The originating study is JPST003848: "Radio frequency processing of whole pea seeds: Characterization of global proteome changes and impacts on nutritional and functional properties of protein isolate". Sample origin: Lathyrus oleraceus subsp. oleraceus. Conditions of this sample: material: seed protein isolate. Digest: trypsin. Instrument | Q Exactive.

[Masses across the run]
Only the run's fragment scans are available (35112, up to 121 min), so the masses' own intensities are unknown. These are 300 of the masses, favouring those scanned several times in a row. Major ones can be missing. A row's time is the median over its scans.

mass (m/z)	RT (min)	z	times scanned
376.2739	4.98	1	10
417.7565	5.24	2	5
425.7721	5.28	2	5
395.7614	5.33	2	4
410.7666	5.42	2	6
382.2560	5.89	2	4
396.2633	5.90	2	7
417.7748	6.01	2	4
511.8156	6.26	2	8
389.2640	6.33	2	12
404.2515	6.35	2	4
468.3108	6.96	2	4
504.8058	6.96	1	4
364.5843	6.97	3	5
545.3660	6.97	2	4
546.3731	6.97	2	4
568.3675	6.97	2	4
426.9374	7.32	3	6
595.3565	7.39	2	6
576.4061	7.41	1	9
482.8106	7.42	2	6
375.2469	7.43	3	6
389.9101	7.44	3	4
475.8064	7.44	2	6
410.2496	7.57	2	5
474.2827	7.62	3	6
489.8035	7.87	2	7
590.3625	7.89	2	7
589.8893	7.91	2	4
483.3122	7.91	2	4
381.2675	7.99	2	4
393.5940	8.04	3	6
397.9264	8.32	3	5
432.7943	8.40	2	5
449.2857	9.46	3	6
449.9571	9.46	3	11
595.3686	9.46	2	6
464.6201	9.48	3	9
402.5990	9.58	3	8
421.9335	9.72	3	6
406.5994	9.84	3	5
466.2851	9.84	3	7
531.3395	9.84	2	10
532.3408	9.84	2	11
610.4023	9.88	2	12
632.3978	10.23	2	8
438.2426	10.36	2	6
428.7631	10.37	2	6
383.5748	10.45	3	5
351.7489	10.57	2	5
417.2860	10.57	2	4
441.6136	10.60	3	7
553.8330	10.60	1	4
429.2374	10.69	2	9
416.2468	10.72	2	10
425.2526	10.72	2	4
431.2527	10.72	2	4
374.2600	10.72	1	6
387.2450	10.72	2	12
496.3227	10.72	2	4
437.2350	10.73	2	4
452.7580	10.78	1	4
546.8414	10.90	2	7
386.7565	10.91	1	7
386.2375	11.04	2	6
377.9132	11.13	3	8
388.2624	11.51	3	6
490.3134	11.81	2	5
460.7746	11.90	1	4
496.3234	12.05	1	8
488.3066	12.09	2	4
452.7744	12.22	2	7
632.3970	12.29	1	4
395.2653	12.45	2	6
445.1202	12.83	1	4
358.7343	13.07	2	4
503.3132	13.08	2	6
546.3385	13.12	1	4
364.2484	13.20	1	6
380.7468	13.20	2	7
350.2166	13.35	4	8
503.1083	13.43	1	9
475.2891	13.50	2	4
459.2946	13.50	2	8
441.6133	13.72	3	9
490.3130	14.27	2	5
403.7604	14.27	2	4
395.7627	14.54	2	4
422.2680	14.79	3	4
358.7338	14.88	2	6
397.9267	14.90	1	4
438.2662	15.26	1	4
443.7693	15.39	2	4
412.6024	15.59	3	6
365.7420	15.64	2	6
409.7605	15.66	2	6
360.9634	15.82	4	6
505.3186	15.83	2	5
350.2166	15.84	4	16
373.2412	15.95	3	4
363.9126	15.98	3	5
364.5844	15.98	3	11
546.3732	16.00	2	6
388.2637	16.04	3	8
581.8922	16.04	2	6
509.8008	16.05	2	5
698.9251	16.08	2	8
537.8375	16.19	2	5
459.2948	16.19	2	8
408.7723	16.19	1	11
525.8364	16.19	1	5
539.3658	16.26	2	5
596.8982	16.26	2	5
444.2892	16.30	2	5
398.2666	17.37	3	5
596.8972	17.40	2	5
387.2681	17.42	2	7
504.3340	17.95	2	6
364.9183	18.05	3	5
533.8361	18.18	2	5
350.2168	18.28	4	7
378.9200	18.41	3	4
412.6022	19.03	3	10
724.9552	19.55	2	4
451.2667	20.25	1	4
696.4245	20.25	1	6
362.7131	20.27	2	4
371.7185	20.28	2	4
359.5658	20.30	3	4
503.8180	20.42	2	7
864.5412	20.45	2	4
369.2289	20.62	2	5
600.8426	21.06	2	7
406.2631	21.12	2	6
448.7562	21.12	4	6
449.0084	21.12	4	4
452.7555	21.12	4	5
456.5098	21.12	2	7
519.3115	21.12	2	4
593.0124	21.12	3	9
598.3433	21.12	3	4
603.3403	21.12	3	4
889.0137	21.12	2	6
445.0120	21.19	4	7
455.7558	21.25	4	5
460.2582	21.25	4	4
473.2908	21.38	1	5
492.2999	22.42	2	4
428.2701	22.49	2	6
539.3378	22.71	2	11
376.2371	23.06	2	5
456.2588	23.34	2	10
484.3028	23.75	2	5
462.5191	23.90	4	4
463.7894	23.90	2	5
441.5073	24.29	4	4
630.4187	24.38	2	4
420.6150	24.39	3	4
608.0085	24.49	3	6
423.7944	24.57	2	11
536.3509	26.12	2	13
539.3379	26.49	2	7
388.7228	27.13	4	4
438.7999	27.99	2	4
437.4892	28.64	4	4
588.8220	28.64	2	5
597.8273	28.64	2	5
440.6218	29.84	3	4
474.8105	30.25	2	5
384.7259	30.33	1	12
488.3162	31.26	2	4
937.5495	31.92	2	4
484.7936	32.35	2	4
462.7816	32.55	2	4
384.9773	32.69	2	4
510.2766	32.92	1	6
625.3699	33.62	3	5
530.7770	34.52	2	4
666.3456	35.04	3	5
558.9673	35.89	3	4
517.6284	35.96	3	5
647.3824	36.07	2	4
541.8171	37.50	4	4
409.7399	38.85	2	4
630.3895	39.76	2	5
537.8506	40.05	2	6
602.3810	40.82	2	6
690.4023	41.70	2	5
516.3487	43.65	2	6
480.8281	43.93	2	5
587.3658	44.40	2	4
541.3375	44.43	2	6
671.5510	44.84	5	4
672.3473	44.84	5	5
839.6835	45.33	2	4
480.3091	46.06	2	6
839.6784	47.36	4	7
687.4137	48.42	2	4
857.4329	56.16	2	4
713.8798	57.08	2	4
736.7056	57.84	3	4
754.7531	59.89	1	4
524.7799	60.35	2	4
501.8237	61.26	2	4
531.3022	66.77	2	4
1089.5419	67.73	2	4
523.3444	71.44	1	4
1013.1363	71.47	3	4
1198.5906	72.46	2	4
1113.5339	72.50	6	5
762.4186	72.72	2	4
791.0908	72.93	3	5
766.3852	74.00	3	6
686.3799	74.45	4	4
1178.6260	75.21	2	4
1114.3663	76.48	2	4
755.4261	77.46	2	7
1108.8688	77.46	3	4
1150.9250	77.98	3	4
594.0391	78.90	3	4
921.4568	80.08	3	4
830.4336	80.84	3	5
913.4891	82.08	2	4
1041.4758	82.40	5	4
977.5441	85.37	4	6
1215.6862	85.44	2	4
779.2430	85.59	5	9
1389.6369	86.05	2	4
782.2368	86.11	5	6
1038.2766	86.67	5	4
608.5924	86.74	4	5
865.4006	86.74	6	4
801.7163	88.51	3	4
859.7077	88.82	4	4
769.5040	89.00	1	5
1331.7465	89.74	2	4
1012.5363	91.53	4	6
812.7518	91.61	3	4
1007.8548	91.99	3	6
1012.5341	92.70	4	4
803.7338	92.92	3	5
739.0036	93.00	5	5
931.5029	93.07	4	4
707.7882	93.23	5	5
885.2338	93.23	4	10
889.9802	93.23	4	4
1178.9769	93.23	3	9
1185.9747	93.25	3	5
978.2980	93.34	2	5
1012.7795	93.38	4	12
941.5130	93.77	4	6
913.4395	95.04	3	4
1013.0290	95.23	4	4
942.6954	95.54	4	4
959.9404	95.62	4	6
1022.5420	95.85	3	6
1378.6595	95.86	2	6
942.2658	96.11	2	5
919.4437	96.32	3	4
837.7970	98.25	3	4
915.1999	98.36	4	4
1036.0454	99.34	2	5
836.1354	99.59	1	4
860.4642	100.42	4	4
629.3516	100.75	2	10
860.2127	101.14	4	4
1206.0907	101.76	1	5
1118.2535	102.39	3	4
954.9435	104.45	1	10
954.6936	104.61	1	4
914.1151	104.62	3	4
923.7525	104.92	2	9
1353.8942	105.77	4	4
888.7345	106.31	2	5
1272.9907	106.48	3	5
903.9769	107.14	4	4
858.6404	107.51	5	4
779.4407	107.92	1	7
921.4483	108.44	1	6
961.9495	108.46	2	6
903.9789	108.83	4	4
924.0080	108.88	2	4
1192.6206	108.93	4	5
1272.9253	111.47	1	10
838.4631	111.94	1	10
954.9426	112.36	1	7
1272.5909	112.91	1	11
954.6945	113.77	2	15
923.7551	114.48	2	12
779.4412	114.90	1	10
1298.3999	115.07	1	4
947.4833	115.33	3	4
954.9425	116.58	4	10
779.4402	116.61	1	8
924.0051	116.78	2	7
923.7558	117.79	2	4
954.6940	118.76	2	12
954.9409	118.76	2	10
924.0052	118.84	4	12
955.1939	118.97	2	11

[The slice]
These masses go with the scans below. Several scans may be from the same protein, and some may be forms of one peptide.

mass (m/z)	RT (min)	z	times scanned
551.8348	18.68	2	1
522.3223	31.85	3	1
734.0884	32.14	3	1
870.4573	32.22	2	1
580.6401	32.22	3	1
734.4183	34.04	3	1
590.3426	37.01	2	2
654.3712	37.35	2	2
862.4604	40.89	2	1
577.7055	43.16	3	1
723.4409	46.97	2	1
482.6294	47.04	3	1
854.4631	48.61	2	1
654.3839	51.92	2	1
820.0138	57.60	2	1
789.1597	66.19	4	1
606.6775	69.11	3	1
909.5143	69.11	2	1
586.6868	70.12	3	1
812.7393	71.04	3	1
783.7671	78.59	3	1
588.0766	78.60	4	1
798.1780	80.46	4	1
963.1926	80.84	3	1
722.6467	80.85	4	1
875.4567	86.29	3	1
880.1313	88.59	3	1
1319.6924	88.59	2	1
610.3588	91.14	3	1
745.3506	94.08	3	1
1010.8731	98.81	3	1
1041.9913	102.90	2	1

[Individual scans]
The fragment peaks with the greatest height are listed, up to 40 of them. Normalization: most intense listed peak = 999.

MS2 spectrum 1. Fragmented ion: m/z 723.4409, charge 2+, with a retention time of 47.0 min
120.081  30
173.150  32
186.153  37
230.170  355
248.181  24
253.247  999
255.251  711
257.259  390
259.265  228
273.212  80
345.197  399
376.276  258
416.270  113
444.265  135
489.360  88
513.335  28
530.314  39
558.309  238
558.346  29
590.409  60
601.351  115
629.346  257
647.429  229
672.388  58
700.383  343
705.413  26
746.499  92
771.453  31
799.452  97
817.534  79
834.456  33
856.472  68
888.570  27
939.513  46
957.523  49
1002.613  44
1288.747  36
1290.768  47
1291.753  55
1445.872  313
Peak annotations:
376.28,y1 +K[TMT6plex]
489.36,y2 +I
590.41,y3 +T
647.43,y4 +G
746.50,y5 +V
817.53,y6 +A
888.57,y7 +A
1002.61,y8 +N
345.20,b1 +[TMT6plex]-D
444.27,b2 +V
558.31,b3 +N
629.35,b4 +A
700.38,b5 +A
799.45,b6 +V
856.47,b7 +G
957.52,b8 +T
939.51,b8-H2O
416.27,a2
530.31,a3
601.35,a4
672.39,a5
771.45,a6
1445.87,parent
230.17,tag ion
Suggested sequence: [TMT6plex]-DVNAAVGTIK[TMT6plex] (confidence 99%)
Protein: a variant or close relative of Tubulin alpha-1 chain (TUBA1, P46259)

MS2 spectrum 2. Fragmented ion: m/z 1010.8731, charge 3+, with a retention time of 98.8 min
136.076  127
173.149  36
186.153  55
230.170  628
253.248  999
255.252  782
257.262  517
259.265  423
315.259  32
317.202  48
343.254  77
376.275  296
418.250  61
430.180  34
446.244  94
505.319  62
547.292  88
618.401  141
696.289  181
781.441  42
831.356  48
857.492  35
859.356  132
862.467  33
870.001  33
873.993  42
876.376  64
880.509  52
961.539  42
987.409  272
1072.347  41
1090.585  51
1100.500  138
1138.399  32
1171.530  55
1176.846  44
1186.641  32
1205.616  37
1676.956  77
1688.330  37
Peak annotations:
376.28,y1 +K[+229.1629]
505.32,y2 +E
618.40,y3 +L
862.47,y5 +ED
961.54,y6 +V
1090.59,y7 +E
1205.62,y8 +D
873.99,y11^2 +AIK[+229.1629]
317.20,b1 +[+229.1629]-S
446.24,b2 +E
547.29,b3 +T
696.29,b4 +C[+45.9877]
859.36,b5 +Y
987.41,b6 +Q
1100.50,b7 +I
1171.53,b8 +A
418.25,a2
831.36,a5
136.08,Y immonium
230.17,tag ion
Suggested sequence: [+229.1629]-SETC[+45.9877]YQIALAIK[+229.1629]DEVEDLEK[+229.1629] (confidence 90%)
Protein: 5-methyltetrahydropteroyltriglutamate--homocysteine S-methyltransferase (KIW84_032937, A0A068LJH6)

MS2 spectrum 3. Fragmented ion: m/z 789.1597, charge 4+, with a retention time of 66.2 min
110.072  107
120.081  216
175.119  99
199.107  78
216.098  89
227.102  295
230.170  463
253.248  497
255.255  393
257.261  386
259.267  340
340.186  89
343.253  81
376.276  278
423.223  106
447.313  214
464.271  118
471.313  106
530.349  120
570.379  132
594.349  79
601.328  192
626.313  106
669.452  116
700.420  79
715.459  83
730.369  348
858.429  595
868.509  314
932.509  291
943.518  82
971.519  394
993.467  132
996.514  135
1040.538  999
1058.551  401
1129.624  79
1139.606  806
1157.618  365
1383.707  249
Peak annotations:
376.28,y1 +K[TMT6plex]
447.31,y2 +A
594.35,y3 +M[Oxidation]
996.51,y7
464.27,b2 +[TMT6plex]-AY
601.33,b3 +H
730.37,b4 +E
858.43,b5 +Q
971.52,b6 +I
1058.55,b7 +S
1157.62,b8 +V
1383.71,b10 +PE
530.35,y3-CH4SO
1040.54,b7-H2O
1139.61,b8-H2O
932.51,b15-H2O^2
943.52,a6
1129.62,a8
199.11,int(PE-CO)
216.10,int(TN)
227.10,int(PE)
340.19,int(PEI)
626.31,int(PEITNA)
110.07,H immonium
120.08,F immonium
230.17,tag ion
Suggested sequence: [TMT6plex]-AYHEQISVPEITNAVFEPSSMM[Oxidation]AK[TMT6plex] (confidence 90%)

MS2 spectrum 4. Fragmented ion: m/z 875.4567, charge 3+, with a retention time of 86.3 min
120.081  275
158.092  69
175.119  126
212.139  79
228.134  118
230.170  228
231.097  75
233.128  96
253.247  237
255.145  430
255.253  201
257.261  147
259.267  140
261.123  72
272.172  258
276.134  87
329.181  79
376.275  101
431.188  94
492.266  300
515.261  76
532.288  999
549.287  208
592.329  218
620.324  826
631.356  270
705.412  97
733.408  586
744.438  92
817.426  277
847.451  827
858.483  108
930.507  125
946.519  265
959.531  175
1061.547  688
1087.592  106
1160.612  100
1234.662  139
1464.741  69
Peak annotations:
175.12,y1 +R
272.17,y2 +P
532.29,y4 +PY
631.36,y5 +V
744.44,y6 +L
858.48,y7 +N
959.53,y8 +T
1087.59,y9 +Q
1234.66,y10 +F
1464.74,y12 +TE
492.27,b2 +[TMT6plex]-FD
549.29,b3 +G
620.32,b4 +A
733.41,b5 +L
847.45,b6 +N
946.52,b7 +V
1061.55,b8 +D
1160.61,b9 +V
158.09,y1-NH3
255.15,y2-NH3
515.26,y4-NH3
592.33,a4
705.41,a5
228.13,int(LN)
231.10,int(TE)
233.13,int(PY-CO)
261.12,int(PY)
276.13,int(FQ)
329.18,int(TNL)
120.08,F immonium
230.17,tag ion
Suggested sequence: [TMT6plex]-FDGALNVDVTEFQTNLVPYPR (confidence 65%) or [TMT6plex]-FDGAINVDVTEFQTNLVPYPR (confidence 35%)
Mass alone cannot separate the I and L versions.
Protein: Tubulin alpha-1 chain (TUBA1, P46259)

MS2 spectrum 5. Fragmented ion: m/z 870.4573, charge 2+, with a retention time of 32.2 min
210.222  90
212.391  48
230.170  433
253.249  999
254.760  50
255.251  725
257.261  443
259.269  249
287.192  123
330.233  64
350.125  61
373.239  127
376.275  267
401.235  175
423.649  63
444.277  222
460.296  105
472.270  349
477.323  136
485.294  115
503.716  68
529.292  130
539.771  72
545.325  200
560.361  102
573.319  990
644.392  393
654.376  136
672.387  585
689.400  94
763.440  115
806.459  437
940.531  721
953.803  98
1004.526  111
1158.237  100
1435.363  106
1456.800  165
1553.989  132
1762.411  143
Peak annotations:
376.28,y1 +K[TMT6plex]
477.32,y2 +T
287.19,b1 +[TMT6plex]-G
401.24,b2 +N
472.27,b3 +A
573.32,b4 +T
672.39,b5 +V
460.30,y2-NH3
560.36,y3-CH4SO
689.40,y4-CH4SO
1004.53,y7-CH4SO
654.38,b5-H2O
373.24,a2
444.28,a3
545.33,a4
644.39,a5
230.17,tag ion
Suggested sequence: [TMT6plex]-GNATVPAM[Oxidation]EM[Oxidation]TK[TMT6plex] (confidence 99%)
Protein: 5-methyltetrahydropteroyltriglutamate--homocysteine S-methyltransferase (KIW84_032937, A0A068LJH6)

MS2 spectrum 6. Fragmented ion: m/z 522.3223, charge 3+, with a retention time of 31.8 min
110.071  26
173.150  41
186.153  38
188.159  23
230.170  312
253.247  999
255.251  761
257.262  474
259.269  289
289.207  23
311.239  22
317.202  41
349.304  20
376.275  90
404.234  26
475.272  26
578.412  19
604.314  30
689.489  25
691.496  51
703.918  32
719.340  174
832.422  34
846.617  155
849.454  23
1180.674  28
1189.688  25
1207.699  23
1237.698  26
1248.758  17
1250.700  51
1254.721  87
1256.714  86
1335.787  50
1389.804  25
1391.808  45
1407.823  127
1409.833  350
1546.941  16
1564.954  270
Peak annotations:
376.28,y1 +K[TMT6plex]
846.62,y3 +LK[TMT6plex]
1248.76,y7
317.20,b1 +[TMT6plex]-S
404.23,b2 +S
475.27,b3 +A
604.31,b4 +E
719.34,b5 +D
832.42,b6 +L
1189.69,b7 +K[TMT6plex]
289.21,a1
1564.95,parent
230.17,tag ion
Suggested sequence: [TMT6plex]-SSAEDLK[TMT6plex]K[TMT6plex] (confidence 90%)
Protein: 5-methyltetrahydropteroyltriglutamate--homocysteine S-methyltransferase (KIW84_032937, A0A068LJH6)

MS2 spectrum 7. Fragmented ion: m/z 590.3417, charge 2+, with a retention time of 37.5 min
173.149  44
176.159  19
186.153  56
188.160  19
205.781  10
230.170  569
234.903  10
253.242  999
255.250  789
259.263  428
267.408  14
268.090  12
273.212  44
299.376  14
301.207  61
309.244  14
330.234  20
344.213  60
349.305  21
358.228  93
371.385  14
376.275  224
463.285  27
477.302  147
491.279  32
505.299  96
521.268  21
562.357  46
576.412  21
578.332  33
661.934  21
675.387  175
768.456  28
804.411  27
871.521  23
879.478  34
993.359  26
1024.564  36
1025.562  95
Peak annotations:
376.28,y1 +K[TMT6plex]
578.33,y3 +SD
675.39,y4 +P
879.48,y6 +GF
301.21,b1 +[TMT6plex]-A
358.23,b2 +G
505.30,b3 +F
804.41,b6 +PSD
273.21,a1
330.23,a2
477.30,a3
230.17,tag ion
Suggested sequence: [TMT6plex]-AGFPSDK[TMT6plex] (confidence 75%)
Protein: 5-methyltetrahydropteroyltriglutamate--homocysteine S-methyltransferase (KIW84_032937, A0A068LJH6), if the peptide is right

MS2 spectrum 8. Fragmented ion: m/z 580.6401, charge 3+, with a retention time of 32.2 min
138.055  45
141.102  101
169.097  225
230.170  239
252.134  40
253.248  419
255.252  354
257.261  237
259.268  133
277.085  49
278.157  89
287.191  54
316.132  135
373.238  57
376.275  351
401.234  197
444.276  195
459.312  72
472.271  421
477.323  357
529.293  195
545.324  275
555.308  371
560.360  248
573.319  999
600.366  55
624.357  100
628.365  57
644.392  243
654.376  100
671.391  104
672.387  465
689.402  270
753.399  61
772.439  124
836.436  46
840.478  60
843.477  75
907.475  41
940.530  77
The same neutral mass as scan 5, at another charge and at about the same time. The peaks in common include scan 5's b1, b2, b3, b4, b5, y1 and y2.
Peak annotations:
376.28,y1 +K[TMT6plex]
477.32,y2 +T
624.36,y3 +M[Oxidation]
753.40,y4 +E
287.19,b1 +[TMT6plex]-G
401.23,b2 +N
472.27,b3 +A
573.32,b4 +T
672.39,b5 +V
840.48,b7 +PA
459.31,y2-H2O
560.36,y3-CH4SO
689.40,y4-CH4SO
836.44,y5-CH4SO
907.48,y6-CH4SO
555.31,b4-H2O
654.38,b5-H2O
373.24,a2
444.28,a3
545.32,a4
644.39,a5
141.10,int(PA-CO)
169.10,int(PA)
277.09,int(M[Oxidation]E)
316.13,int(PAM[Oxidation])
230.17,tag ion
Suggested sequence: [TMT6plex]-GNATVPAM[Oxidation]EM[Oxidation]TK[TMT6plex] (confidence 99%)
Protein: 5-methyltetrahydropteroyltriglutamate--homocysteine S-methyltransferase (KIW84_032937, A0A068LJH6)

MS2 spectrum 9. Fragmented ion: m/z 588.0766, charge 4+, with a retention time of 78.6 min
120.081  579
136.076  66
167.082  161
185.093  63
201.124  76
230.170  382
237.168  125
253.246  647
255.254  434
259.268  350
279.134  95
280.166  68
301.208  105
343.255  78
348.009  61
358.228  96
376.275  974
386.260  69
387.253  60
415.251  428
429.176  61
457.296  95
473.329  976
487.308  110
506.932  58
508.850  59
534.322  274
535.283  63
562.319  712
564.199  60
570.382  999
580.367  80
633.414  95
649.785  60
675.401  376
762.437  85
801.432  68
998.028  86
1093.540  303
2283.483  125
Peak annotations:
376.28,y1 +K[TMT6plex]
473.33,y2 +P
237.17,y2^2
570.38,y3 +P
301.21,b1 +[TMT6plex]-A
415.25,b2 +N
562.32,b3 +F
675.40,b4 +L
762.44,b5 +S
1093.54,b8 +SED
387.25,a2
534.32,a3
167.08,int(PS-H2O)
185.09,int(PS)
201.12,int(LS)
120.08,F immonium
230.17,tag ion
Suggested sequence: [TMT6plex]-ANFLSSEDFEPSLIPPK[TMT6plex] (confidence 99%)
Protein: Calnexin homolog (KIW84_071049, A0A9D4ZT44)

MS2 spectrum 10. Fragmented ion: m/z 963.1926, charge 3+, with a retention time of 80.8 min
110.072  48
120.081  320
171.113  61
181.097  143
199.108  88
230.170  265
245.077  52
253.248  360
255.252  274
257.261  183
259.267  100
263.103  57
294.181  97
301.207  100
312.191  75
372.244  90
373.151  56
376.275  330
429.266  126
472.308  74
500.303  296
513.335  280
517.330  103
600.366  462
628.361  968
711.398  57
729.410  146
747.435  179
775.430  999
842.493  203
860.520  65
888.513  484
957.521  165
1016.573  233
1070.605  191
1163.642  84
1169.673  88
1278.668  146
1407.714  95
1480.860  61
Peak annotations:
376.28,y1 +K[TMT6plex]
513.34,y2 +H
600.37,y3 +S
729.41,y4 +E
842.49,y5 +L
957.52,y6 +D
1070.61,y7 +L
1169.67,y8 +V
1480.86,y11 +PTL
301.21,b1 +[TMT6plex]-A
372.24,b2 +A
429.27,b3 +G
500.30,b4 +A
628.36,b5 +Q
775.43,b6 +F
888.51,b7 +I
1016.57,b8 +Q
1163.64,b9 +F
1278.67,b10 +D
1407.71,b11 +E
711.40,y4-H2O
472.31,a4
747.44,a6
860.52,a7
171.11,int(PT-CO)
181.10,int(PT-H2O)
199.11,int(PT)
245.08,int(DE)
263.10,int(FD)
294.18,int(PTL-H2O)
312.19,int(PTL)
110.07,H immonium
120.08,F immonium
230.17,tag ion
Suggested sequence: [TMT6plex]-AAGAQFIQFDEPTLVLDLESHK[TMT6plex] (confidence 99%)
Protein: 5-methyltetrahydropteroyltriglutamate--homocysteine S-methyltransferase (KIW84_032937, A0A068LJH6)

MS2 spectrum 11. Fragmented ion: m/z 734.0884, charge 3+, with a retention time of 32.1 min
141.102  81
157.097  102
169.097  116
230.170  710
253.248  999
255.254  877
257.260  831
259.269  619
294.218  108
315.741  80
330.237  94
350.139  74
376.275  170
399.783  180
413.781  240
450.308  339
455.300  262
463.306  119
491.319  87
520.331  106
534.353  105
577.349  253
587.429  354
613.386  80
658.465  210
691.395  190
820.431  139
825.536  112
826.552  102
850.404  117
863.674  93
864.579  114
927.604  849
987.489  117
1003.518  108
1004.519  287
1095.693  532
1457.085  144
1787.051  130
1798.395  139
Peak annotations:
376.28,y1 +K[TMT6plex]
463.31,y2 +S
520.33,y3 +G
577.35,y4 +G
691.40,y5 +N
820.43,y6 +E
1004.52,y8 +PS
587.43,b1 +[TMT6plex]-K[TMT6plex]
294.22,b1^2
658.47,b2 +A
826.55,b4 +PA
413.78,b4^2
927.60,b5 +T
1095.69,b7 +PA
987.49,y8-NH3
455.30,b5-H2O^2
230.17,tag ion
Suggested sequence: [TMT6plex]-K[TMT6plex]APATPATPSENGGSK[TMT6plex] (confidence 99%)
Protein: RRM domain-containing protein (KIW84_074014, A0A9D4VQF2)

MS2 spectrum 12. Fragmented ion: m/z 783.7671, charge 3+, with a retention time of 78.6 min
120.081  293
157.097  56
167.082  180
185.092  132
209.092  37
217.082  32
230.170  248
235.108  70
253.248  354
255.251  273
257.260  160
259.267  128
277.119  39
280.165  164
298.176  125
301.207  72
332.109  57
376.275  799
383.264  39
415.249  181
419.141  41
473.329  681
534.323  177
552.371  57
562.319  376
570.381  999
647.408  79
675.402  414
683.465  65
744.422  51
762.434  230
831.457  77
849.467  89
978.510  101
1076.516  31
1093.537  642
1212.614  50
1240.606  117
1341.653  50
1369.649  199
The same neutral mass as scan 9, at another charge and at about the same time. Shared peaks include scan 9's b2, b3, b4, b5, b8, y1, y2 and y3.
Peak annotations:
376.28,y1 +K[TMT6plex]
473.33,y2 +P
570.38,y3 +P
683.47,y4 +I
301.21,b1 +[TMT6plex]-A
415.25,b2 +N
562.32,b3 +F
675.40,b4 +L
762.43,b5 +S
849.47,b6 +S
978.51,b7 +E
1093.54,b8 +D
1240.61,b9 +F
1369.65,b10 +E
552.37,y3-H2O
744.42,b5-H2O
831.46,b6-H2O
1076.52,b8-NH3
534.32,a3
647.41,a4
1212.61,a9
1341.65,a10
157.10,int(PS-CO)
167.08,int(PS-H2O)
185.09,int(PS)
217.08,int(SE)
277.12,int(FE)
280.17,int(PSL-H2O)
298.18,int(PSL)
332.11,int(SED)
419.14,int(SSED)
120.08,F immonium
230.17,tag ion
Suggested sequence: [TMT6plex]-ANFLSSEDFEPSLIPPK[TMT6plex] (confidence 99%)
Protein: Calnexin homolog (KIW84_071049, A0A9D4ZT44)

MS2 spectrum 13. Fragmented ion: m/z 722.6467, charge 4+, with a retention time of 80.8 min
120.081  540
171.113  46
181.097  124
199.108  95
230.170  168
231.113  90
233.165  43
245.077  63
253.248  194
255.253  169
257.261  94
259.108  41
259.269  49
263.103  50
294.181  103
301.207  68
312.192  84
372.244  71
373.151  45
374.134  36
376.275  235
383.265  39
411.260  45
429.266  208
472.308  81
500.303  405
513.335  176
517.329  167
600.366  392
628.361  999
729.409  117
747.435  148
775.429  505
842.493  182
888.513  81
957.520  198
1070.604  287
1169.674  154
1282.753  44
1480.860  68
The same neutral mass as scan 10, at another charge and at about the same time. Recurring here: that scan's y2, y3, y4, y5, y6, y7, y8 and y11.
Peak annotations:
376.28,y1 +K[TMT6plex]
513.34,y2 +H
600.37,y3 +S
729.41,y4 +E
842.49,y5 +L
957.52,y6 +D
1070.60,y7 +L
1169.67,y8 +V
1282.75,y9 +L
1480.86,y11 +PT
301.21,b1 +[TMT6plex]-A
372.24,b2 +A
429.27,b3 +G
500.30,b4 +A
628.36,b5 +Q
775.43,b6 +F
888.51,b7 +I
472.31,a4
747.44,a6
171.11,int(PT-CO)
181.10,int(PT-H2O)
199.11,int(PT)
245.08,int(DE)
263.10,int(FD)
294.18,int(PTL-H2O)
312.19,int(PTL)
411.26,int(PTLV)
120.08,F immonium
230.17,tag ion
Suggested sequence: [TMT6plex]-AAGAQFIQFDEPTLVLDLESHK[TMT6plex] (confidence 99%)
Protein: 5-methyltetrahydropteroyltriglutamate--homocysteine S-methyltransferase (KIW84_032937, A0A068LJH6)

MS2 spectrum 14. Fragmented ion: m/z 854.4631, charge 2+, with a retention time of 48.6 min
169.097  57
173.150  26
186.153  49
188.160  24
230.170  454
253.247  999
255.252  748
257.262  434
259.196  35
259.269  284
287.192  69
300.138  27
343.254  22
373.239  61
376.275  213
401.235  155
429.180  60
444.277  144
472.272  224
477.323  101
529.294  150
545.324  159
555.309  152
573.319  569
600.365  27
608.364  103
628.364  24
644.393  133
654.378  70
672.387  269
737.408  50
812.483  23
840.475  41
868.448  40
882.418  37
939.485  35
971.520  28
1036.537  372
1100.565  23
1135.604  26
Relative to scan 8, this peptide measures about 31.99 Da lighter. Recurring here: scan 8's b1, b2, b3, b4, b5, b7, y1 and y2.
Peak annotations:
376.28,y1 +K[TMT6plex]
477.32,y2 +T
608.36,y3 +M
737.41,y4 +E
868.45,y5 +M
939.49,y6 +A
1036.54,y7 +P
1135.60,y8 +V
287.19,b1 +[TMT6plex]-G
401.24,b2 +N
472.27,b3 +A
573.32,b4 +T
672.39,b5 +V
840.48,b7 +PA
971.52,b8 +M
1100.57,b9 +E
555.31,b4-H2O
654.38,b5-H2O
259.20,a1
373.24,a2
444.28,a3
545.32,a4
644.39,a5
812.48,a7
169.10,int(PA)
300.14,int(PAM)
429.18,int(PAME)
230.17,tag ion
Suggested sequence: [TMT6plex]-GNATVPAMEMTK[TMT6plex] (confidence 99%)
Protein: 5-methyltetrahydropteroyltriglutamate--homocysteine S-methyltransferase (KIW84_032937, A0A068LJH6)

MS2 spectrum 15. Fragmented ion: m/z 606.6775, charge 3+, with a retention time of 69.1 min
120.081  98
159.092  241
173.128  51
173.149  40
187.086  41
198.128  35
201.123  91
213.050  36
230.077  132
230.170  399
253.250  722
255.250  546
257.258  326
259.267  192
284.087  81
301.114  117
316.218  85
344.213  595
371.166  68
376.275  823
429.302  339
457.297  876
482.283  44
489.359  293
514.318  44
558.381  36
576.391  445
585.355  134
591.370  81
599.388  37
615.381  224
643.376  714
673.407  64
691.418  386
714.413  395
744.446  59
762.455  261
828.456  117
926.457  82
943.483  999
Peak annotations:
376.28,y1 +K[TMT6plex]
489.36,y2 +L
576.39,y3 +S
691.42,y4 +D
762.46,y5 +A
344.21,b1 +[TMT6plex]-N
457.30,b2 +I
643.38,b3 +W
714.41,b4 +A
828.46,b5 +N
943.48,b6 +D
558.38,y3-H2O
673.41,y4-H2O
744.45,y5-H2O
926.46,b6-NH3
316.22,a1
429.30,a2
615.38,a3
173.13,int(SL-CO)
201.12,int(SL)
230.08,int(ND)
301.11,int(AND)
159.09,W immonium
230.17,tag ion
Suggested sequence: [TMT6plex]-NIWANDLADSLK[TMT6plex] (confidence 99%)
Protein: 5-methyltetrahydropteroyltriglutamate--homocysteine S-methyltransferase (KIW84_032937, A0A068LJH6)

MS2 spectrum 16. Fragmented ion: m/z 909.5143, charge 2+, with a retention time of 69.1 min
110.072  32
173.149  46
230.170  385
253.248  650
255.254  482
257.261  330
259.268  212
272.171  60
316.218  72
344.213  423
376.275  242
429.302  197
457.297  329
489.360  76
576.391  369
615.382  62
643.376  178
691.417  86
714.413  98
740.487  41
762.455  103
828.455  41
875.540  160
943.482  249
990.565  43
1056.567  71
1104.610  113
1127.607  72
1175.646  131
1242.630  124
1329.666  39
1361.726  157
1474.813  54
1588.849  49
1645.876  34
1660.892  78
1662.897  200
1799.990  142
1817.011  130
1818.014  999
Same neutral mass as scan 15, at another charge and at about the same time. Recurring here: that scan's b4, b5, b6, y1, y2, y3, y4 and y5.
Peak annotations:
376.28,y1 +K[TMT6plex]
489.36,y2 +L
576.39,y3 +S
691.42,y4 +D
762.46,y5 +A
875.54,y6 +L
990.57,y7 +D
1104.61,y8 +N
1175.65,y9 +A
1361.73,y10 +W
1474.81,y11 +I
344.21,b1 +[TMT6plex]-N
457.30,b2 +I
643.38,b3 +W
714.41,b4 +A
828.46,b5 +N
943.48,b6 +D
1056.57,b7 +L
1127.61,b8 +A
1242.63,b9 +D
1329.67,b10 +S
316.22,a1
429.30,a2
615.38,a3
1818.01,parent
230.17,tag ion
Suggested sequence: [TMT6plex]-NIWANDLADSLK[TMT6plex] (confidence 99%)
Protein: 5-methyltetrahydropteroyltriglutamate--homocysteine S-methyltransferase (KIW84_032937, A0A068LJH6)

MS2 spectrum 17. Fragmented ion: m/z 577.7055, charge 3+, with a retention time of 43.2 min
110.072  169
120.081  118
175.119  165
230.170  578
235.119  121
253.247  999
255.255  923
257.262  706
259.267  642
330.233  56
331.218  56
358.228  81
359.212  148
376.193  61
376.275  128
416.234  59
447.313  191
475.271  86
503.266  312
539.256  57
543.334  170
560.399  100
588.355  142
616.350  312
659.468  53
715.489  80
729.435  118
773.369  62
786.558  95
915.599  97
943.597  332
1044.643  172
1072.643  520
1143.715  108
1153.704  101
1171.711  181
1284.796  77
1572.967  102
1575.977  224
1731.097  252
Peak annotations:
376.28,y1 +K[TMT6plex]
447.31,y2 +A
560.40,y3 +I
659.47,y4 +V
330.23,y4^2
358.23,b1 +[TMT6plex]-Q
715.49,b2 +K[TMT6plex]
943.60,b4 +VE
1072.64,b5 +E
1171.71,b6 +V
1284.80,b7 +I
1153.70,b6-H2O
786.56,a3
915.60,a4
1044.64,a5
1143.72,a6
1731.10,parent
230.17,tag ion
Suggested sequence: [TMT6plex]-QK[TMT6plex]VEEVIAK[TMT6plex] (confidence 99%)
Protein: RRM domain-containing protein (KIW84_074014, A0A9D4VQF2)

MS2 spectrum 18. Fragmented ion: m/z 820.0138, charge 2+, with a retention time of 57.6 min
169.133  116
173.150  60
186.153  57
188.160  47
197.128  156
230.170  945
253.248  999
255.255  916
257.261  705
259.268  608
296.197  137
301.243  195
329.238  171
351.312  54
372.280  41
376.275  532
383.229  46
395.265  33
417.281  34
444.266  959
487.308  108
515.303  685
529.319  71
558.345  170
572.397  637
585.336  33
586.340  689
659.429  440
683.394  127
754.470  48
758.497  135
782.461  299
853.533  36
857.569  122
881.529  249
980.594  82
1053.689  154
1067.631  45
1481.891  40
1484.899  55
Peak annotations:
376.28,y1 +K[TMT6plex]
572.40,y3 +PV
659.43,y4 +S
758.50,y5 +V
857.57,y6 +V
1053.69,y8 +PV
329.24,b1 +[TMT6plex]-V
444.27,b2 +D
515.30,b3 +A
586.34,b4 +A
683.39,b5 +P
782.46,b6 +V
881.53,b7 +V
980.59,b8 +V
1067.63,b9 +S
301.24,a1
487.31,a3
558.35,a4
754.47,a6
853.53,a7
169.13,int(PV-CO)
197.13,int(PV)
296.20,int(PVV)
383.23,int(VVSP)
395.27,int(PVVV)
230.17,tag ion
Suggested sequence: [TMT6plex]-VDAAPVVVSPVK[TMT6plex] (confidence 99%)
Protein: RRM domain-containing protein (KIW84_074014, A0A9D4VQF2)

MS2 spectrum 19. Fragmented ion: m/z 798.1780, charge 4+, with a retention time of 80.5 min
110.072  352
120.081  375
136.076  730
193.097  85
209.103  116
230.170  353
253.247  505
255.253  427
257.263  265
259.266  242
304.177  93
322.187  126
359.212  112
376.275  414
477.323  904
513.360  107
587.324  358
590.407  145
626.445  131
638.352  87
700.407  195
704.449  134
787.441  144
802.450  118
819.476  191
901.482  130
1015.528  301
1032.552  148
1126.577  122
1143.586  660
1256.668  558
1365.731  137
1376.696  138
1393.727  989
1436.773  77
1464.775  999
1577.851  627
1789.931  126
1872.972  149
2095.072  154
Peak annotations:
376.28,y1 +K[TMT6plex]
477.32,y2 +T
590.41,y3 +L
704.45,y4 +N
819.48,y5 +D
359.21,b1 +[TMT6plex]-E
587.32,b3 +LD
700.41,b4 +L
787.44,b5 +S
901.48,b6 +N
1015.53,b7 +N
1143.59,b8 +Q
1256.67,b9 +I
1393.73,b10 +H
1464.78,b11 +A
1577.85,b12 +L
1789.93,b14 +PD
2095.07,b17 +TFG
802.45,y5-NH3
1376.70,b10-NH3
1872.97,b15-H2O
1365.73,a10
1436.77,a11
209.10,int(HA)
322.19,int(IHA)
110.07,H immonium
120.08,F immonium
136.08,Y immonium
230.17,tag ion
Suggested sequence: [TMT6plex]-ELDLSNNQIHALPDTFGYLDNLTK[TMT6plex] (confidence 99%)
Protein: Plant intracellular Ras-group- LRR protein 1 (KIW84_053441, A0A9D4WV31)

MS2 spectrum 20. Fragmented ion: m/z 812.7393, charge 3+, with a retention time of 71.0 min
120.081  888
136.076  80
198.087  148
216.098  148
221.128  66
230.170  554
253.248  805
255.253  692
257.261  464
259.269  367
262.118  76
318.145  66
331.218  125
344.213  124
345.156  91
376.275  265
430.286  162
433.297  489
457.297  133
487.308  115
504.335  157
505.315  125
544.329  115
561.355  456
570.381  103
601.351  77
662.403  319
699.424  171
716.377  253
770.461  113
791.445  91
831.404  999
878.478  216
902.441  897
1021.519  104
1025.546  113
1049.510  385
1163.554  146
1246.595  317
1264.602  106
Peak annotations:
376.28,y1 +K[TMT6plex]
433.30,y2 +G
504.34,y3 +A
561.36,y4 +G
662.40,y5 +T
791.45,y6 +E
878.48,y7 +S
1025.55,y8 +F
331.22,b1 +[TMT6plex]-T
430.29,b2 +V
487.31,b3 +G
544.33,b4 +G
601.35,b5 +G
716.38,b6 +D
831.40,b7 +D
902.44,b8 +A
1049.51,b9 +F
1163.55,b10 +N
1264.60,b11 +T
1246.60,b11-H2O
1021.52,a9
198.09,int(NT-H2O)
216.10,int(NT)
262.12,int(FN)
120.08,F immonium
230.17,tag ion
Suggested sequence: [TMT6plex]-TVGGGDDAFNTFFSETGAGK[TMT6plex] (confidence 99%)
Protein: Tubulin alpha-1 chain (TUBA1, P46259)

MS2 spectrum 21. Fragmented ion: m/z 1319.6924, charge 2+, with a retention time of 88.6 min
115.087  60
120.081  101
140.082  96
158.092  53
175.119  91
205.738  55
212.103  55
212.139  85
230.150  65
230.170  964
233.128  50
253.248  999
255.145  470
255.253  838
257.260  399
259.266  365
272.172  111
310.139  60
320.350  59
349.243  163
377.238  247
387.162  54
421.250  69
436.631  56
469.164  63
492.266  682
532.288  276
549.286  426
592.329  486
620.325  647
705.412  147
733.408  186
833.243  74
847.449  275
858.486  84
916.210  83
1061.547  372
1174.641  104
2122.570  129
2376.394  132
Peak annotations:
175.12,y1 +R
272.17,y2 +P
532.29,y4 +PY
858.49,y7 +NLV
377.24,b1 +[TMT6plex]-F
492.27,b2 +D
549.29,b3 +G
620.33,b4 +A
733.41,b5 +I
847.45,b6 +N
1061.55,b8 +VD
1174.64,b9 +I
158.09,y1-NH3
255.15,y2-NH3
349.24,a1
592.33,a4
705.41,a5
120.08,F immonium
230.17,tag ion
Suggested sequence: [TMT6plex]-FDGAINVDITEFQTNLVPYPR (confidence 99%)
Protein: a variant or close relative of Tubulin alpha-1 chain (TUBA1, P46259)

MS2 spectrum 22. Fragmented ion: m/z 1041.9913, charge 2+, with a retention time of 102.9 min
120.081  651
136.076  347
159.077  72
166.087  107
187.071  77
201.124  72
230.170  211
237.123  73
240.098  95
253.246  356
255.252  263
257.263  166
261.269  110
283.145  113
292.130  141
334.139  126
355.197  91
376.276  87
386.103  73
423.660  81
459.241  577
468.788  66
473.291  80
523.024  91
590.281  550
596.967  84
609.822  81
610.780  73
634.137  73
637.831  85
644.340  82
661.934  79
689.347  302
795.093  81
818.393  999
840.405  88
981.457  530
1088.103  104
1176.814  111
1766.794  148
Peak annotations:
166.09,y1 +F
237.12,y2 +A
459.24,b2 +[TMT6plex]-ND
590.28,b3 +M
689.35,b4 +V
818.39,b5 +E
981.46,b6 +Y
159.08,int(GE-CO)
187.07,int(GE)
201.12,int(LS)
292.13,int(SGF)
334.14,int(FGE)
120.08,F immonium
136.08,Y immonium
230.17,tag ion
Suggested sequence: [TMT6plex]-NDMVEYFGEQLSGFAF (confidence 90%)
Protein: 5-methyltetrahydropteroyltriglutamate--homocysteine S-methyltransferase (KIW84_032937, A0A068LJH6)

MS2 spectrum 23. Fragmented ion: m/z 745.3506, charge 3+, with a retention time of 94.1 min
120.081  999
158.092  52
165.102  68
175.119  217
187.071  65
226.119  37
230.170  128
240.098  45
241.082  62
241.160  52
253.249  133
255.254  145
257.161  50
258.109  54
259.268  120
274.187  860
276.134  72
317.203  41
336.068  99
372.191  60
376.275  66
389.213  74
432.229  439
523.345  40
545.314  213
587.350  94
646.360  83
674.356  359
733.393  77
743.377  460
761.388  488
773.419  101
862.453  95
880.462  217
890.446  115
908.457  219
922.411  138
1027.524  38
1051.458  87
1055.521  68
Peak annotations:
175.12,y1 +R
274.19,y2 +V
389.21,y3 +D
587.35,y5 +VV
773.42,y7 +GE
922.41,y8 +C[+45.9877]
1051.46,y9 +E
317.20,b1 +[+229.1629]-S
432.23,b2 +D
545.31,b3 +I
674.36,b4 +E
761.39,b5 +S
908.46,b6 +F
1055.52,b7 +F
158.09,y1-NH3
257.16,y2-NH3
372.19,y3-NH3
743.38,b5-H2O
890.45,b6-H2O
646.36,a4
733.39,a5
880.46,a6
1027.52,a7
187.07,int(GE)
240.10,int(QE-H2O)
258.11,int(QE)
276.13,int(FQ)
336.07,int(EC[+45.9877]G)
120.08,F immonium
230.17,tag ion
Suggested sequence: [+229.1629]-SDIESFFQEC[+45.9877]GEVVDVR (confidence 90%)
Protein: RRM domain-containing protein (KIW84_074014, A0A9D4VQF2)

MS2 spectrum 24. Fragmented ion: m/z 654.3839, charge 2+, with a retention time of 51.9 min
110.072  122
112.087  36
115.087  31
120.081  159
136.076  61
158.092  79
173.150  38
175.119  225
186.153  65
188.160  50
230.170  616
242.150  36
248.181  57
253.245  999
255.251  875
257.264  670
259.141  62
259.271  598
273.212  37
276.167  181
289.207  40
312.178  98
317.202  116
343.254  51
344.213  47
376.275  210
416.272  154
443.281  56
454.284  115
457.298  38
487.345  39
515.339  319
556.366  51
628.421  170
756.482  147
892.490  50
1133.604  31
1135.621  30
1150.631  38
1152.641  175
Peak annotations:
175.12,y1 +R
276.17,y2 +T
892.49,y7
317.20,b1 +[TMT6plex]-S
416.27,b2 +V
515.34,b3 +V
628.42,b4 +L
756.48,b5 +Q
158.09,y1-NH3
259.14,y2-NH3
289.21,a1
487.35,a3
112.09,R-NH3 immonium
120.08,F immonium
230.17,tag ion
Suggested sequence: [TMT6plex]-SVVLQFETR (confidence 99%)
Protein: Calnexin homolog (KIW84_071049, A0A9D4ZT44)

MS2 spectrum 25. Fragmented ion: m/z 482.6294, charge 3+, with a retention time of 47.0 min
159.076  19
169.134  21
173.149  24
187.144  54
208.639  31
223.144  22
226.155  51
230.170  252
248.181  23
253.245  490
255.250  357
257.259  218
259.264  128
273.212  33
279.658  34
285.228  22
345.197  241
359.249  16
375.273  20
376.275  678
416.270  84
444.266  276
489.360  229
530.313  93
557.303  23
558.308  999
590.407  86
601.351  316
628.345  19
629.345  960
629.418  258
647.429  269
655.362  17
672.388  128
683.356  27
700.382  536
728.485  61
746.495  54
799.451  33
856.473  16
The same neutral mass as scan 1, at another charge and at about the same time. Shared peaks include that scan's b5, b6, b7, y1, y2, y3, y4 and y5.
Peak annotations:
376.28,y1 +K[TMT6plex]
489.36,y2 +I
590.41,y3 +T
647.43,y4 +G
746.50,y5 +V
345.20,b1 +[TMT6plex]-D
444.27,b2 +V
558.31,b3 +N
629.35,b4 +A
700.38,b5 +A
799.45,b6 +V
856.47,b7 +G
359.25,y1-NH3
629.42,y4-H2O
728.49,y5-H2O
683.36,b5-NH3
416.27,a2
530.31,a3
601.35,a4
672.39,a5
159.08,int(GT)
230.17,tag ion
Suggested sequence: [TMT6plex]-DVNAAVGTIK[TMT6plex] (confidence 99%)
Protein: a variant or close relative of Tubulin alpha-1 chain (TUBA1, P46259)

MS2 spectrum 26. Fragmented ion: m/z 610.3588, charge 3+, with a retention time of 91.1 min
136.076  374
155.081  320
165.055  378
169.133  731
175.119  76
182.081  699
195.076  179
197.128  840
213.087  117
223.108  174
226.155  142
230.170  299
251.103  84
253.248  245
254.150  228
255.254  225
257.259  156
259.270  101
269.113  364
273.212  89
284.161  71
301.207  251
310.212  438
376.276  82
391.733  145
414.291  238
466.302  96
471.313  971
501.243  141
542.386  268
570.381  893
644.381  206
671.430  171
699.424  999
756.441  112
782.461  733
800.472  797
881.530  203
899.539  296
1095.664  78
Peak annotations:
182.08,y1 +Y
269.11,y2 +S
301.21,b1 +[TMT6plex]-A
414.29,b2 +L
471.31,b3 +G
570.38,b4 +V
699.42,b5 +E
800.47,b6 +T
899.54,b7 +V
1095.66,b9 +PV
251.10,y2-H2O
782.46,b6-H2O
881.53,b7-H2O
273.21,a1
542.39,a4
671.43,a5
155.08,int(GP)
169.13,int(VP-CO)
197.13,int(VP)
254.15,int(VGP)
284.16,int(PVS)
310.21,int(PVL)
466.30,int(PVLVG)
136.08,Y immonium
230.17,tag ion
Suggested sequence: [TMT6plex]-ALGVETVPVLVGPVSY (confidence 99%)
Protein: 5-methyltetrahydropteroyltriglutamate--homocysteine S-methyltransferase (KIW84_032937, A0A068LJH6)

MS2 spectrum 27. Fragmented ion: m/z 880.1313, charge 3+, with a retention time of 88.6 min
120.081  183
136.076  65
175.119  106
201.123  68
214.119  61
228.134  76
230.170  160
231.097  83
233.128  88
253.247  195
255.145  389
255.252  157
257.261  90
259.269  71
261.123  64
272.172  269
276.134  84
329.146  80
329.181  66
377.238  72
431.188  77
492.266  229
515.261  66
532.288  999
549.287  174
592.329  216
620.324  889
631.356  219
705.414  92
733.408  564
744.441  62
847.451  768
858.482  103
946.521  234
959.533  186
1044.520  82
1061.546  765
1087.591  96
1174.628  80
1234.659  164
Same neutral mass as scan 21, in a different charge state and at about the same time. Recurring here: that scan's b5, b6, b8, b9, y1, y2, y4 and y7.
Peak annotations:
175.12,y1 +R
272.17,y2 +P
532.29,y4 +PY
631.36,y5 +V
744.44,y6 +L
858.48,y7 +N
959.53,y8 +T
1087.59,y9 +Q
1234.66,y10 +F
377.24,b1 +[TMT6plex]-F
492.27,b2 +D
549.29,b3 +G
620.32,b4 +A
733.41,b5 +I
847.45,b6 +N
946.52,b7 +V
1061.55,b8 +D
1174.63,b9 +I
255.15,y2-NH3
515.26,y4-NH3
1044.52,b8-NH3
592.33,a4
705.41,a5
214.12,int(NV)
228.13,int(IN)
231.10,int(TE)
233.13,int(PY-CO)
261.12,int(PY)
276.13,int(FQ)
329.15,int(NVD)
329.18,int(TNL)
120.08,F immonium
136.08,Y immonium
230.17,tag ion
Suggested sequence: [TMT6plex]-FDGAINVDITEFQTNLVPYPR (confidence 99%)
Protein: a variant or close relative of Tubulin alpha-1 chain (TUBA1, P46259)

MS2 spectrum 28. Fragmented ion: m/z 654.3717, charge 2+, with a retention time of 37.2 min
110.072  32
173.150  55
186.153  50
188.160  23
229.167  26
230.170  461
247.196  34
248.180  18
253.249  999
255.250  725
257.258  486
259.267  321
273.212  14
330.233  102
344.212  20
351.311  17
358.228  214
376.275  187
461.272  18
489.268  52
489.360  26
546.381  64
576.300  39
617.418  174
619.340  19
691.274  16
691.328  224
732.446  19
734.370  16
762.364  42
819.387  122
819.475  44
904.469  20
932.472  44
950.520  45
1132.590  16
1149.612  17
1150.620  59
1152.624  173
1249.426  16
Peak annotations:
376.28,y1 +K[TMT6plex]
489.36,y2 +I
546.38,y3 +G
617.42,y4 +A
732.45,y5 +D
819.48,y6 +S
950.52,y7 +M
358.23,b1 +[TMT6plex]-Q
489.27,b2 +M
576.30,b3 +S
691.33,b4 +D
762.36,b5 +A
819.39,b6 +G
932.47,b7 +I
330.23,a1
461.27,a2
734.37,a5
904.47,a7
230.17,tag ion
Suggested sequence: [TMT6plex]-QMSDAGIK[TMT6plex] (confidence 99%)
Protein: 5-methyltetrahydropteroyltriglutamate--homocysteine S-methyltransferase (KIW84_032937, A0A068LJH6)

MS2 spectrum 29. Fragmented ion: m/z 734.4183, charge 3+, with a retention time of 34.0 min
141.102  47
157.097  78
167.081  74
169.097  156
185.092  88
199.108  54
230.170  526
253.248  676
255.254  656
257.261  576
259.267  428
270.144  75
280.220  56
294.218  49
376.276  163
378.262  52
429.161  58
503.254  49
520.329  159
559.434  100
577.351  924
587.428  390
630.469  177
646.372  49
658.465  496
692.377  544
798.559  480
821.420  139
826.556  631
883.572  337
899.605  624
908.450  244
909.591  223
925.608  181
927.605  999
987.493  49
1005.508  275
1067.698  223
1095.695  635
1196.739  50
Relative to scan 11, this peptide measures about 0.99 Da heavier. The peaks in common include that scan's b1^2, b2, b4, b5, b7, y1, y3 and y4. Moved by the same mass: scan 11's y5 to 692.38, y6 to 821.42, y8 to 1005.51.
Peak annotations:
376.28,y1 +K[TMT6plex]
520.33,y3 +GS
577.35,y4 +G
692.38,y5 +N[Deamidated]
821.42,y6 +E
908.45,y7 +S
1005.51,y8 +P
503.25,y8^2
587.43,b1 +[TMT6plex]-K[TMT6plex]
294.22,b1^2
658.47,b2 +A
378.26,b3^2 +P
826.56,b4 +A
927.61,b5 +T
1095.70,b7 +PA
1196.74,b8 +T
987.49,y8-H2O
909.59,b5-H2O
559.43,a1
630.47,a2
798.56,a4
899.61,a5
1067.70,a7
141.10,int(AP-CO)
157.10,int(PS-CO)
167.08,int(PS-H2O)
169.10,int(AP)
185.09,int(PS)
199.11,int(TP)
270.14,int(PAT)
429.16,int(PSEN[Deamidated])
230.17,tag ion
Suggested sequence: [TMT6plex]-K[TMT6plex]APATPATPSEN[Deamidated]GGSK[TMT6plex] (confidence 99%)
Protein: RRM domain-containing protein (KIW84_074014, A0A9D4VQF2)

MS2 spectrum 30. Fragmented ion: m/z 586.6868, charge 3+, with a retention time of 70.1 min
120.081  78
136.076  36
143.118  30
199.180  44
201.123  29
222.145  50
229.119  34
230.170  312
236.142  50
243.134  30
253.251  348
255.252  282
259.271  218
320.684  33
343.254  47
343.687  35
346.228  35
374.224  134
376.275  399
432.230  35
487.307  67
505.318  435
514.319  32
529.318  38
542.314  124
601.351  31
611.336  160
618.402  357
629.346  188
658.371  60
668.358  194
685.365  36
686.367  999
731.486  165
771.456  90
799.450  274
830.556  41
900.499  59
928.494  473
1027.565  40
Peak annotations:
376.28,y1 +K[TMT6plex]
505.32,y2 +E
618.40,y3 +L
731.49,y4 +L
830.56,y5 +V
374.22,b2 +[TMT6plex]-GS
542.31,b4 +PA
629.35,b5 +S
686.37,b6 +G
799.45,b7 +I
928.49,b8 +E
1027.57,b9 +V
487.31,y2-H2O
611.34,b5-H2O
668.36,b6-H2O
346.23,a2
514.32,a4
601.35,a5
658.37,a6
771.46,a7
900.50,a8
201.12,int(EV-CO)
229.12,int(EV)
243.13,int(IE)
230.17,tag ion
Suggested sequence: [TMT6plex]-GSPASGIEVLLEK[TMT6plex] (confidence 99%)
Protein: Hydroxyisourate hydrolase (KIW84_046176, A0A9D5AV60)

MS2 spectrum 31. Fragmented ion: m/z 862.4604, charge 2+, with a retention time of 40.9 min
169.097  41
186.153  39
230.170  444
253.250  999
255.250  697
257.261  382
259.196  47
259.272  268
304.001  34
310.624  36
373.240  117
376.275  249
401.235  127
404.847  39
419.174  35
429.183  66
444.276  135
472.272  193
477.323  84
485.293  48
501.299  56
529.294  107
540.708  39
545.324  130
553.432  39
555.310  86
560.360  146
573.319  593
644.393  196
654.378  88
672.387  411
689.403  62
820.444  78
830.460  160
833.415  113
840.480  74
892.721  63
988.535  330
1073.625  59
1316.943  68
Relative to scan 8, this peptide measures about 15.99 Da lighter. Shared peaks include scan 8's b2, b3, b4, b5, b7, y1 and y2.
Peak annotations:
376.28,y1 +K[TMT6plex]
477.32,y2 +T
401.24,b2 +[TMT6plex]-GN
472.27,b3 +A
573.32,b4 +T
672.39,b5 +V
840.48,b7 +PA
820.44,y5-CH4SO
988.54,y7-CH4SO
555.31,b4-H2O
654.38,b5-H2O
259.20,a1
373.24,a2
444.28,a3
545.32,a4
644.39,a5
830.46,parent-CH4SO^2
230.17,tag ion
Suggested sequence: [TMT6plex]-GNATVPAM[Oxidation]EMTK[TMT6plex] (confidence 65%) or [TMT6plex]-GNATVPAMEM[Oxidation]TK[TMT6plex] (confidence 35%)
The doubt is over which residue is modified.
Protein: 5-methyltetrahydropteroyltriglutamate--homocysteine S-methyltransferase (KIW84_032937, A0A068LJH6)

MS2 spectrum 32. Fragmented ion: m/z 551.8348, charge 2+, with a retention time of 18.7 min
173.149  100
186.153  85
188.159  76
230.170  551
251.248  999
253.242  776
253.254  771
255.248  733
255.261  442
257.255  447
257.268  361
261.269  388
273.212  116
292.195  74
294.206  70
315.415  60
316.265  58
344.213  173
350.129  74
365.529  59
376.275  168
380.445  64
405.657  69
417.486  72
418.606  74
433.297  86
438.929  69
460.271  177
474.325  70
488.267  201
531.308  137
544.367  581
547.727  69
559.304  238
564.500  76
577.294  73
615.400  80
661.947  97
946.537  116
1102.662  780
Peak annotations:
376.28,y1 +K[TMT6plex]
544.37,y3 +PA
615.40,y4 +A
344.21,b1 +[TMT6plex]-N
488.27,b3 +GS
559.30,b4 +A
460.27,a3
531.31,a4
1102.66,parent
230.17,tag ion
Suggested sequence: [TMT6plex]-NGSAPAK[TMT6plex] (confidence 90%)
Protein: RRM domain-containing protein (KIW84_074014, A0A9D4VQF2)

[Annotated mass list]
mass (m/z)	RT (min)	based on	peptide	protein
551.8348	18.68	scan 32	[TMT6plex]-NGSAPAK[TMT6plex]	RRM domain-containing protein (A0A9D4VQF2)
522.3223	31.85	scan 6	[TMT6plex]-SSAEDLK[TMT6plex]K[TMT6plex]	5-methyltetrahydropteroyltriglutamate--homocysteine S-methyltransferase (A0A068LJH6)
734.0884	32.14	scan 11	[TMT6plex]-K[TMT6plex]APATPATPSENGGSK[TMT6plex]	RRM domain-containing protein (A0A9D4VQF2)
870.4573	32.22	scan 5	[TMT6plex]-GNATVPAM[Oxidation]EM[Oxidation]TK[TMT6plex]	5-methyltetrahydropteroyltriglutamate--homocysteine S-methyltransferase (A0A068LJH6)
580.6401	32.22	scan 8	[TMT6plex]-GNATVPAM[Oxidation]EM[Oxidation]TK[TMT6plex]	5-methyltetrahydropteroyltriglutamate--homocysteine S-methyltransferase (A0A068LJH6)
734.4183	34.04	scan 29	[TMT6plex]-K[TMT6plex]APATPATPSEN[Deamidated]GGSK[TMT6plex]	RRM domain-containing protein (A0A9D4VQF2)
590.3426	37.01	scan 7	[TMT6plex]-AGFPSDK[TMT6plex] (uncertain)	5-methyltetrahydropteroyltriglutamate--homocysteine S-methyltransferase (A0A068LJH6), if the peptide is right
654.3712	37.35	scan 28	[TMT6plex]-QMSDAGIK[TMT6plex]	5-methyltetrahydropteroyltriglutamate--homocysteine S-methyltransferase (A0A068LJH6)
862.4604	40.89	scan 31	[TMT6plex]-GNATVPAM[Oxidation]EMTK[TMT6plex] (site uncertain)	5-methyltetrahydropteroyltriglutamate--homocysteine S-methyltransferase (A0A068LJH6)
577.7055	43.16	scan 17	[TMT6plex]-QK[TMT6plex]VEEVIAK[TMT6plex]	RRM domain-containing protein (A0A9D4VQF2)
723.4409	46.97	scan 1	[TMT6plex]-DVNAAVGTIK[TMT6plex]	a variant or close relative of TUBA1
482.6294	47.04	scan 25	[TMT6plex]-DVNAAVGTIK[TMT6plex]	a variant or close relative of TUBA1
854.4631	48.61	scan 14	[TMT6plex]-GNATVPAMEMTK[TMT6plex]	5-methyltetrahydropteroyltriglutamate--homocysteine S-methyltransferase (A0A068LJH6)
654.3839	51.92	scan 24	[TMT6plex]-SVVLQFETR	Calnexin homolog (A0A9D4ZT44)
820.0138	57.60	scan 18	[TMT6plex]-VDAAPVVVSPVK[TMT6plex]	RRM domain-containing protein (A0A9D4VQF2)
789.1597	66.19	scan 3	[TMT6plex]-AYHEQISVPEITNAVFEPSSMM[Oxidation]AK[TMT6plex]	-
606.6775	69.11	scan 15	[TMT6plex]-NIWANDLADSLK[TMT6plex]	5-methyltetrahydropteroyltriglutamate--homocysteine S-methyltransferase (A0A068LJH6)
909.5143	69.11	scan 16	[TMT6plex]-NIWANDLADSLK[TMT6plex]	5-methyltetrahydropteroyltriglutamate--homocysteine S-methyltransferase (A0A068LJH6)
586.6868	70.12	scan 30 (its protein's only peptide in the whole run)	[TMT6plex]-GSPASGIEVLLEK[TMT6plex]	Hydroxyisourate hydrolase (A0A9D5AV60) (rests on one peptide)
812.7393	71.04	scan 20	[TMT6plex]-TVGGGDDAFNTFFSETGAGK[TMT6plex]	TUBA1
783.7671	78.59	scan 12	[TMT6plex]-ANFLSSEDFEPSLIPPK[TMT6plex]	Calnexin homolog (A0A9D4ZT44)
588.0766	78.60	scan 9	[TMT6plex]-ANFLSSEDFEPSLIPPK[TMT6plex]	Calnexin homolog (A0A9D4ZT44)
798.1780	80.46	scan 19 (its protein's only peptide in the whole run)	[TMT6plex]-ELDLSNNQIHALPDTFGYLDNLTK[TMT6plex]	Plant intracellular Ras-group- LRR protein 1 (A0A9D4WV31) (rests on one peptide)
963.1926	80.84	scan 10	[TMT6plex]-AAGAQFIQFDEPTLVLDLESHK[TMT6plex]	5-methyltetrahydropteroyltriglutamate--homocysteine S-methyltransferase (A0A068LJH6)
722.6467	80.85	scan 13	[TMT6plex]-AAGAQFIQFDEPTLVLDLESHK[TMT6plex]	5-methyltetrahydropteroyltriglutamate--homocysteine S-methyltransferase (A0A068LJH6)
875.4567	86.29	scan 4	[TMT6plex]-FDGALNVDVTEFQTNLVPYPR (I or L uncertain)	TUBA1
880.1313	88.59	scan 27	[TMT6plex]-FDGAINVDITEFQTNLVPYPR	a variant or close relative of TUBA1
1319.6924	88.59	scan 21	[TMT6plex]-FDGAINVDITEFQTNLVPYPR	a variant or close relative of TUBA1
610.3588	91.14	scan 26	[TMT6plex]-ALGVETVPVLVGPVSY	5-methyltetrahydropteroyltriglutamate--homocysteine S-methyltransferase (A0A068LJH6)
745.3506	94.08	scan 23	[+229.1629]-SDIESFFQEC[+45.9877]GEVVDVR	RRM domain-containing protein (A0A9D4VQF2)
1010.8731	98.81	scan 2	[+229.1629]-SETC[+45.9877]YQIALAIK[+229.1629]DEVEDLEK[+229.1629]	5-methyltetrahydropteroyltriglutamate--homocysteine S-methyltransferase (A0A068LJH6)
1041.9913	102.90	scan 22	[TMT6plex]-NDMVEYFGEQLSGFAF	5-methyltetrahydropteroyltriglutamate--homocysteine S-methyltransferase (A0A068LJH6)

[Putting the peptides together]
- Scans 1, 4, 20, 21, 25 and 27: 4 peptides of Tubulin alpha-1 chain (TUBA1, P46259) or of its close relatives.
- Scans 2, 5, 6, 8, 10, 13, 14, 15, 16, 22, 26, 28 and 31: 8 peptides of 5-methyltetrahydropteroyltriglutamate--homocysteine S-methyltransferase (KIW84_032937, A0A068LJH6). These scans cover residues 29-36, 48-55, 100-111, 146-161, 197-218, 297-308, 494-509 and 577-596 of its 763 residues. Scan 7 may belong here too.
- Scans 9, 12 and 24: 2 peptides of Calnexin homolog (KIW84_071049, A0A9D4ZT44). These scans cover residues 99-107 and 211-227 of its 539 residues.
- Scans 11, 17, 18, 23, 29 and 32: 5 peptides of RRM domain-containing protein (KIW84_074014, A0A9D4VQF2). These scans cover residues 12-23, 44-52, 173-179, 340-355 and 369-385 of its 1673 residues.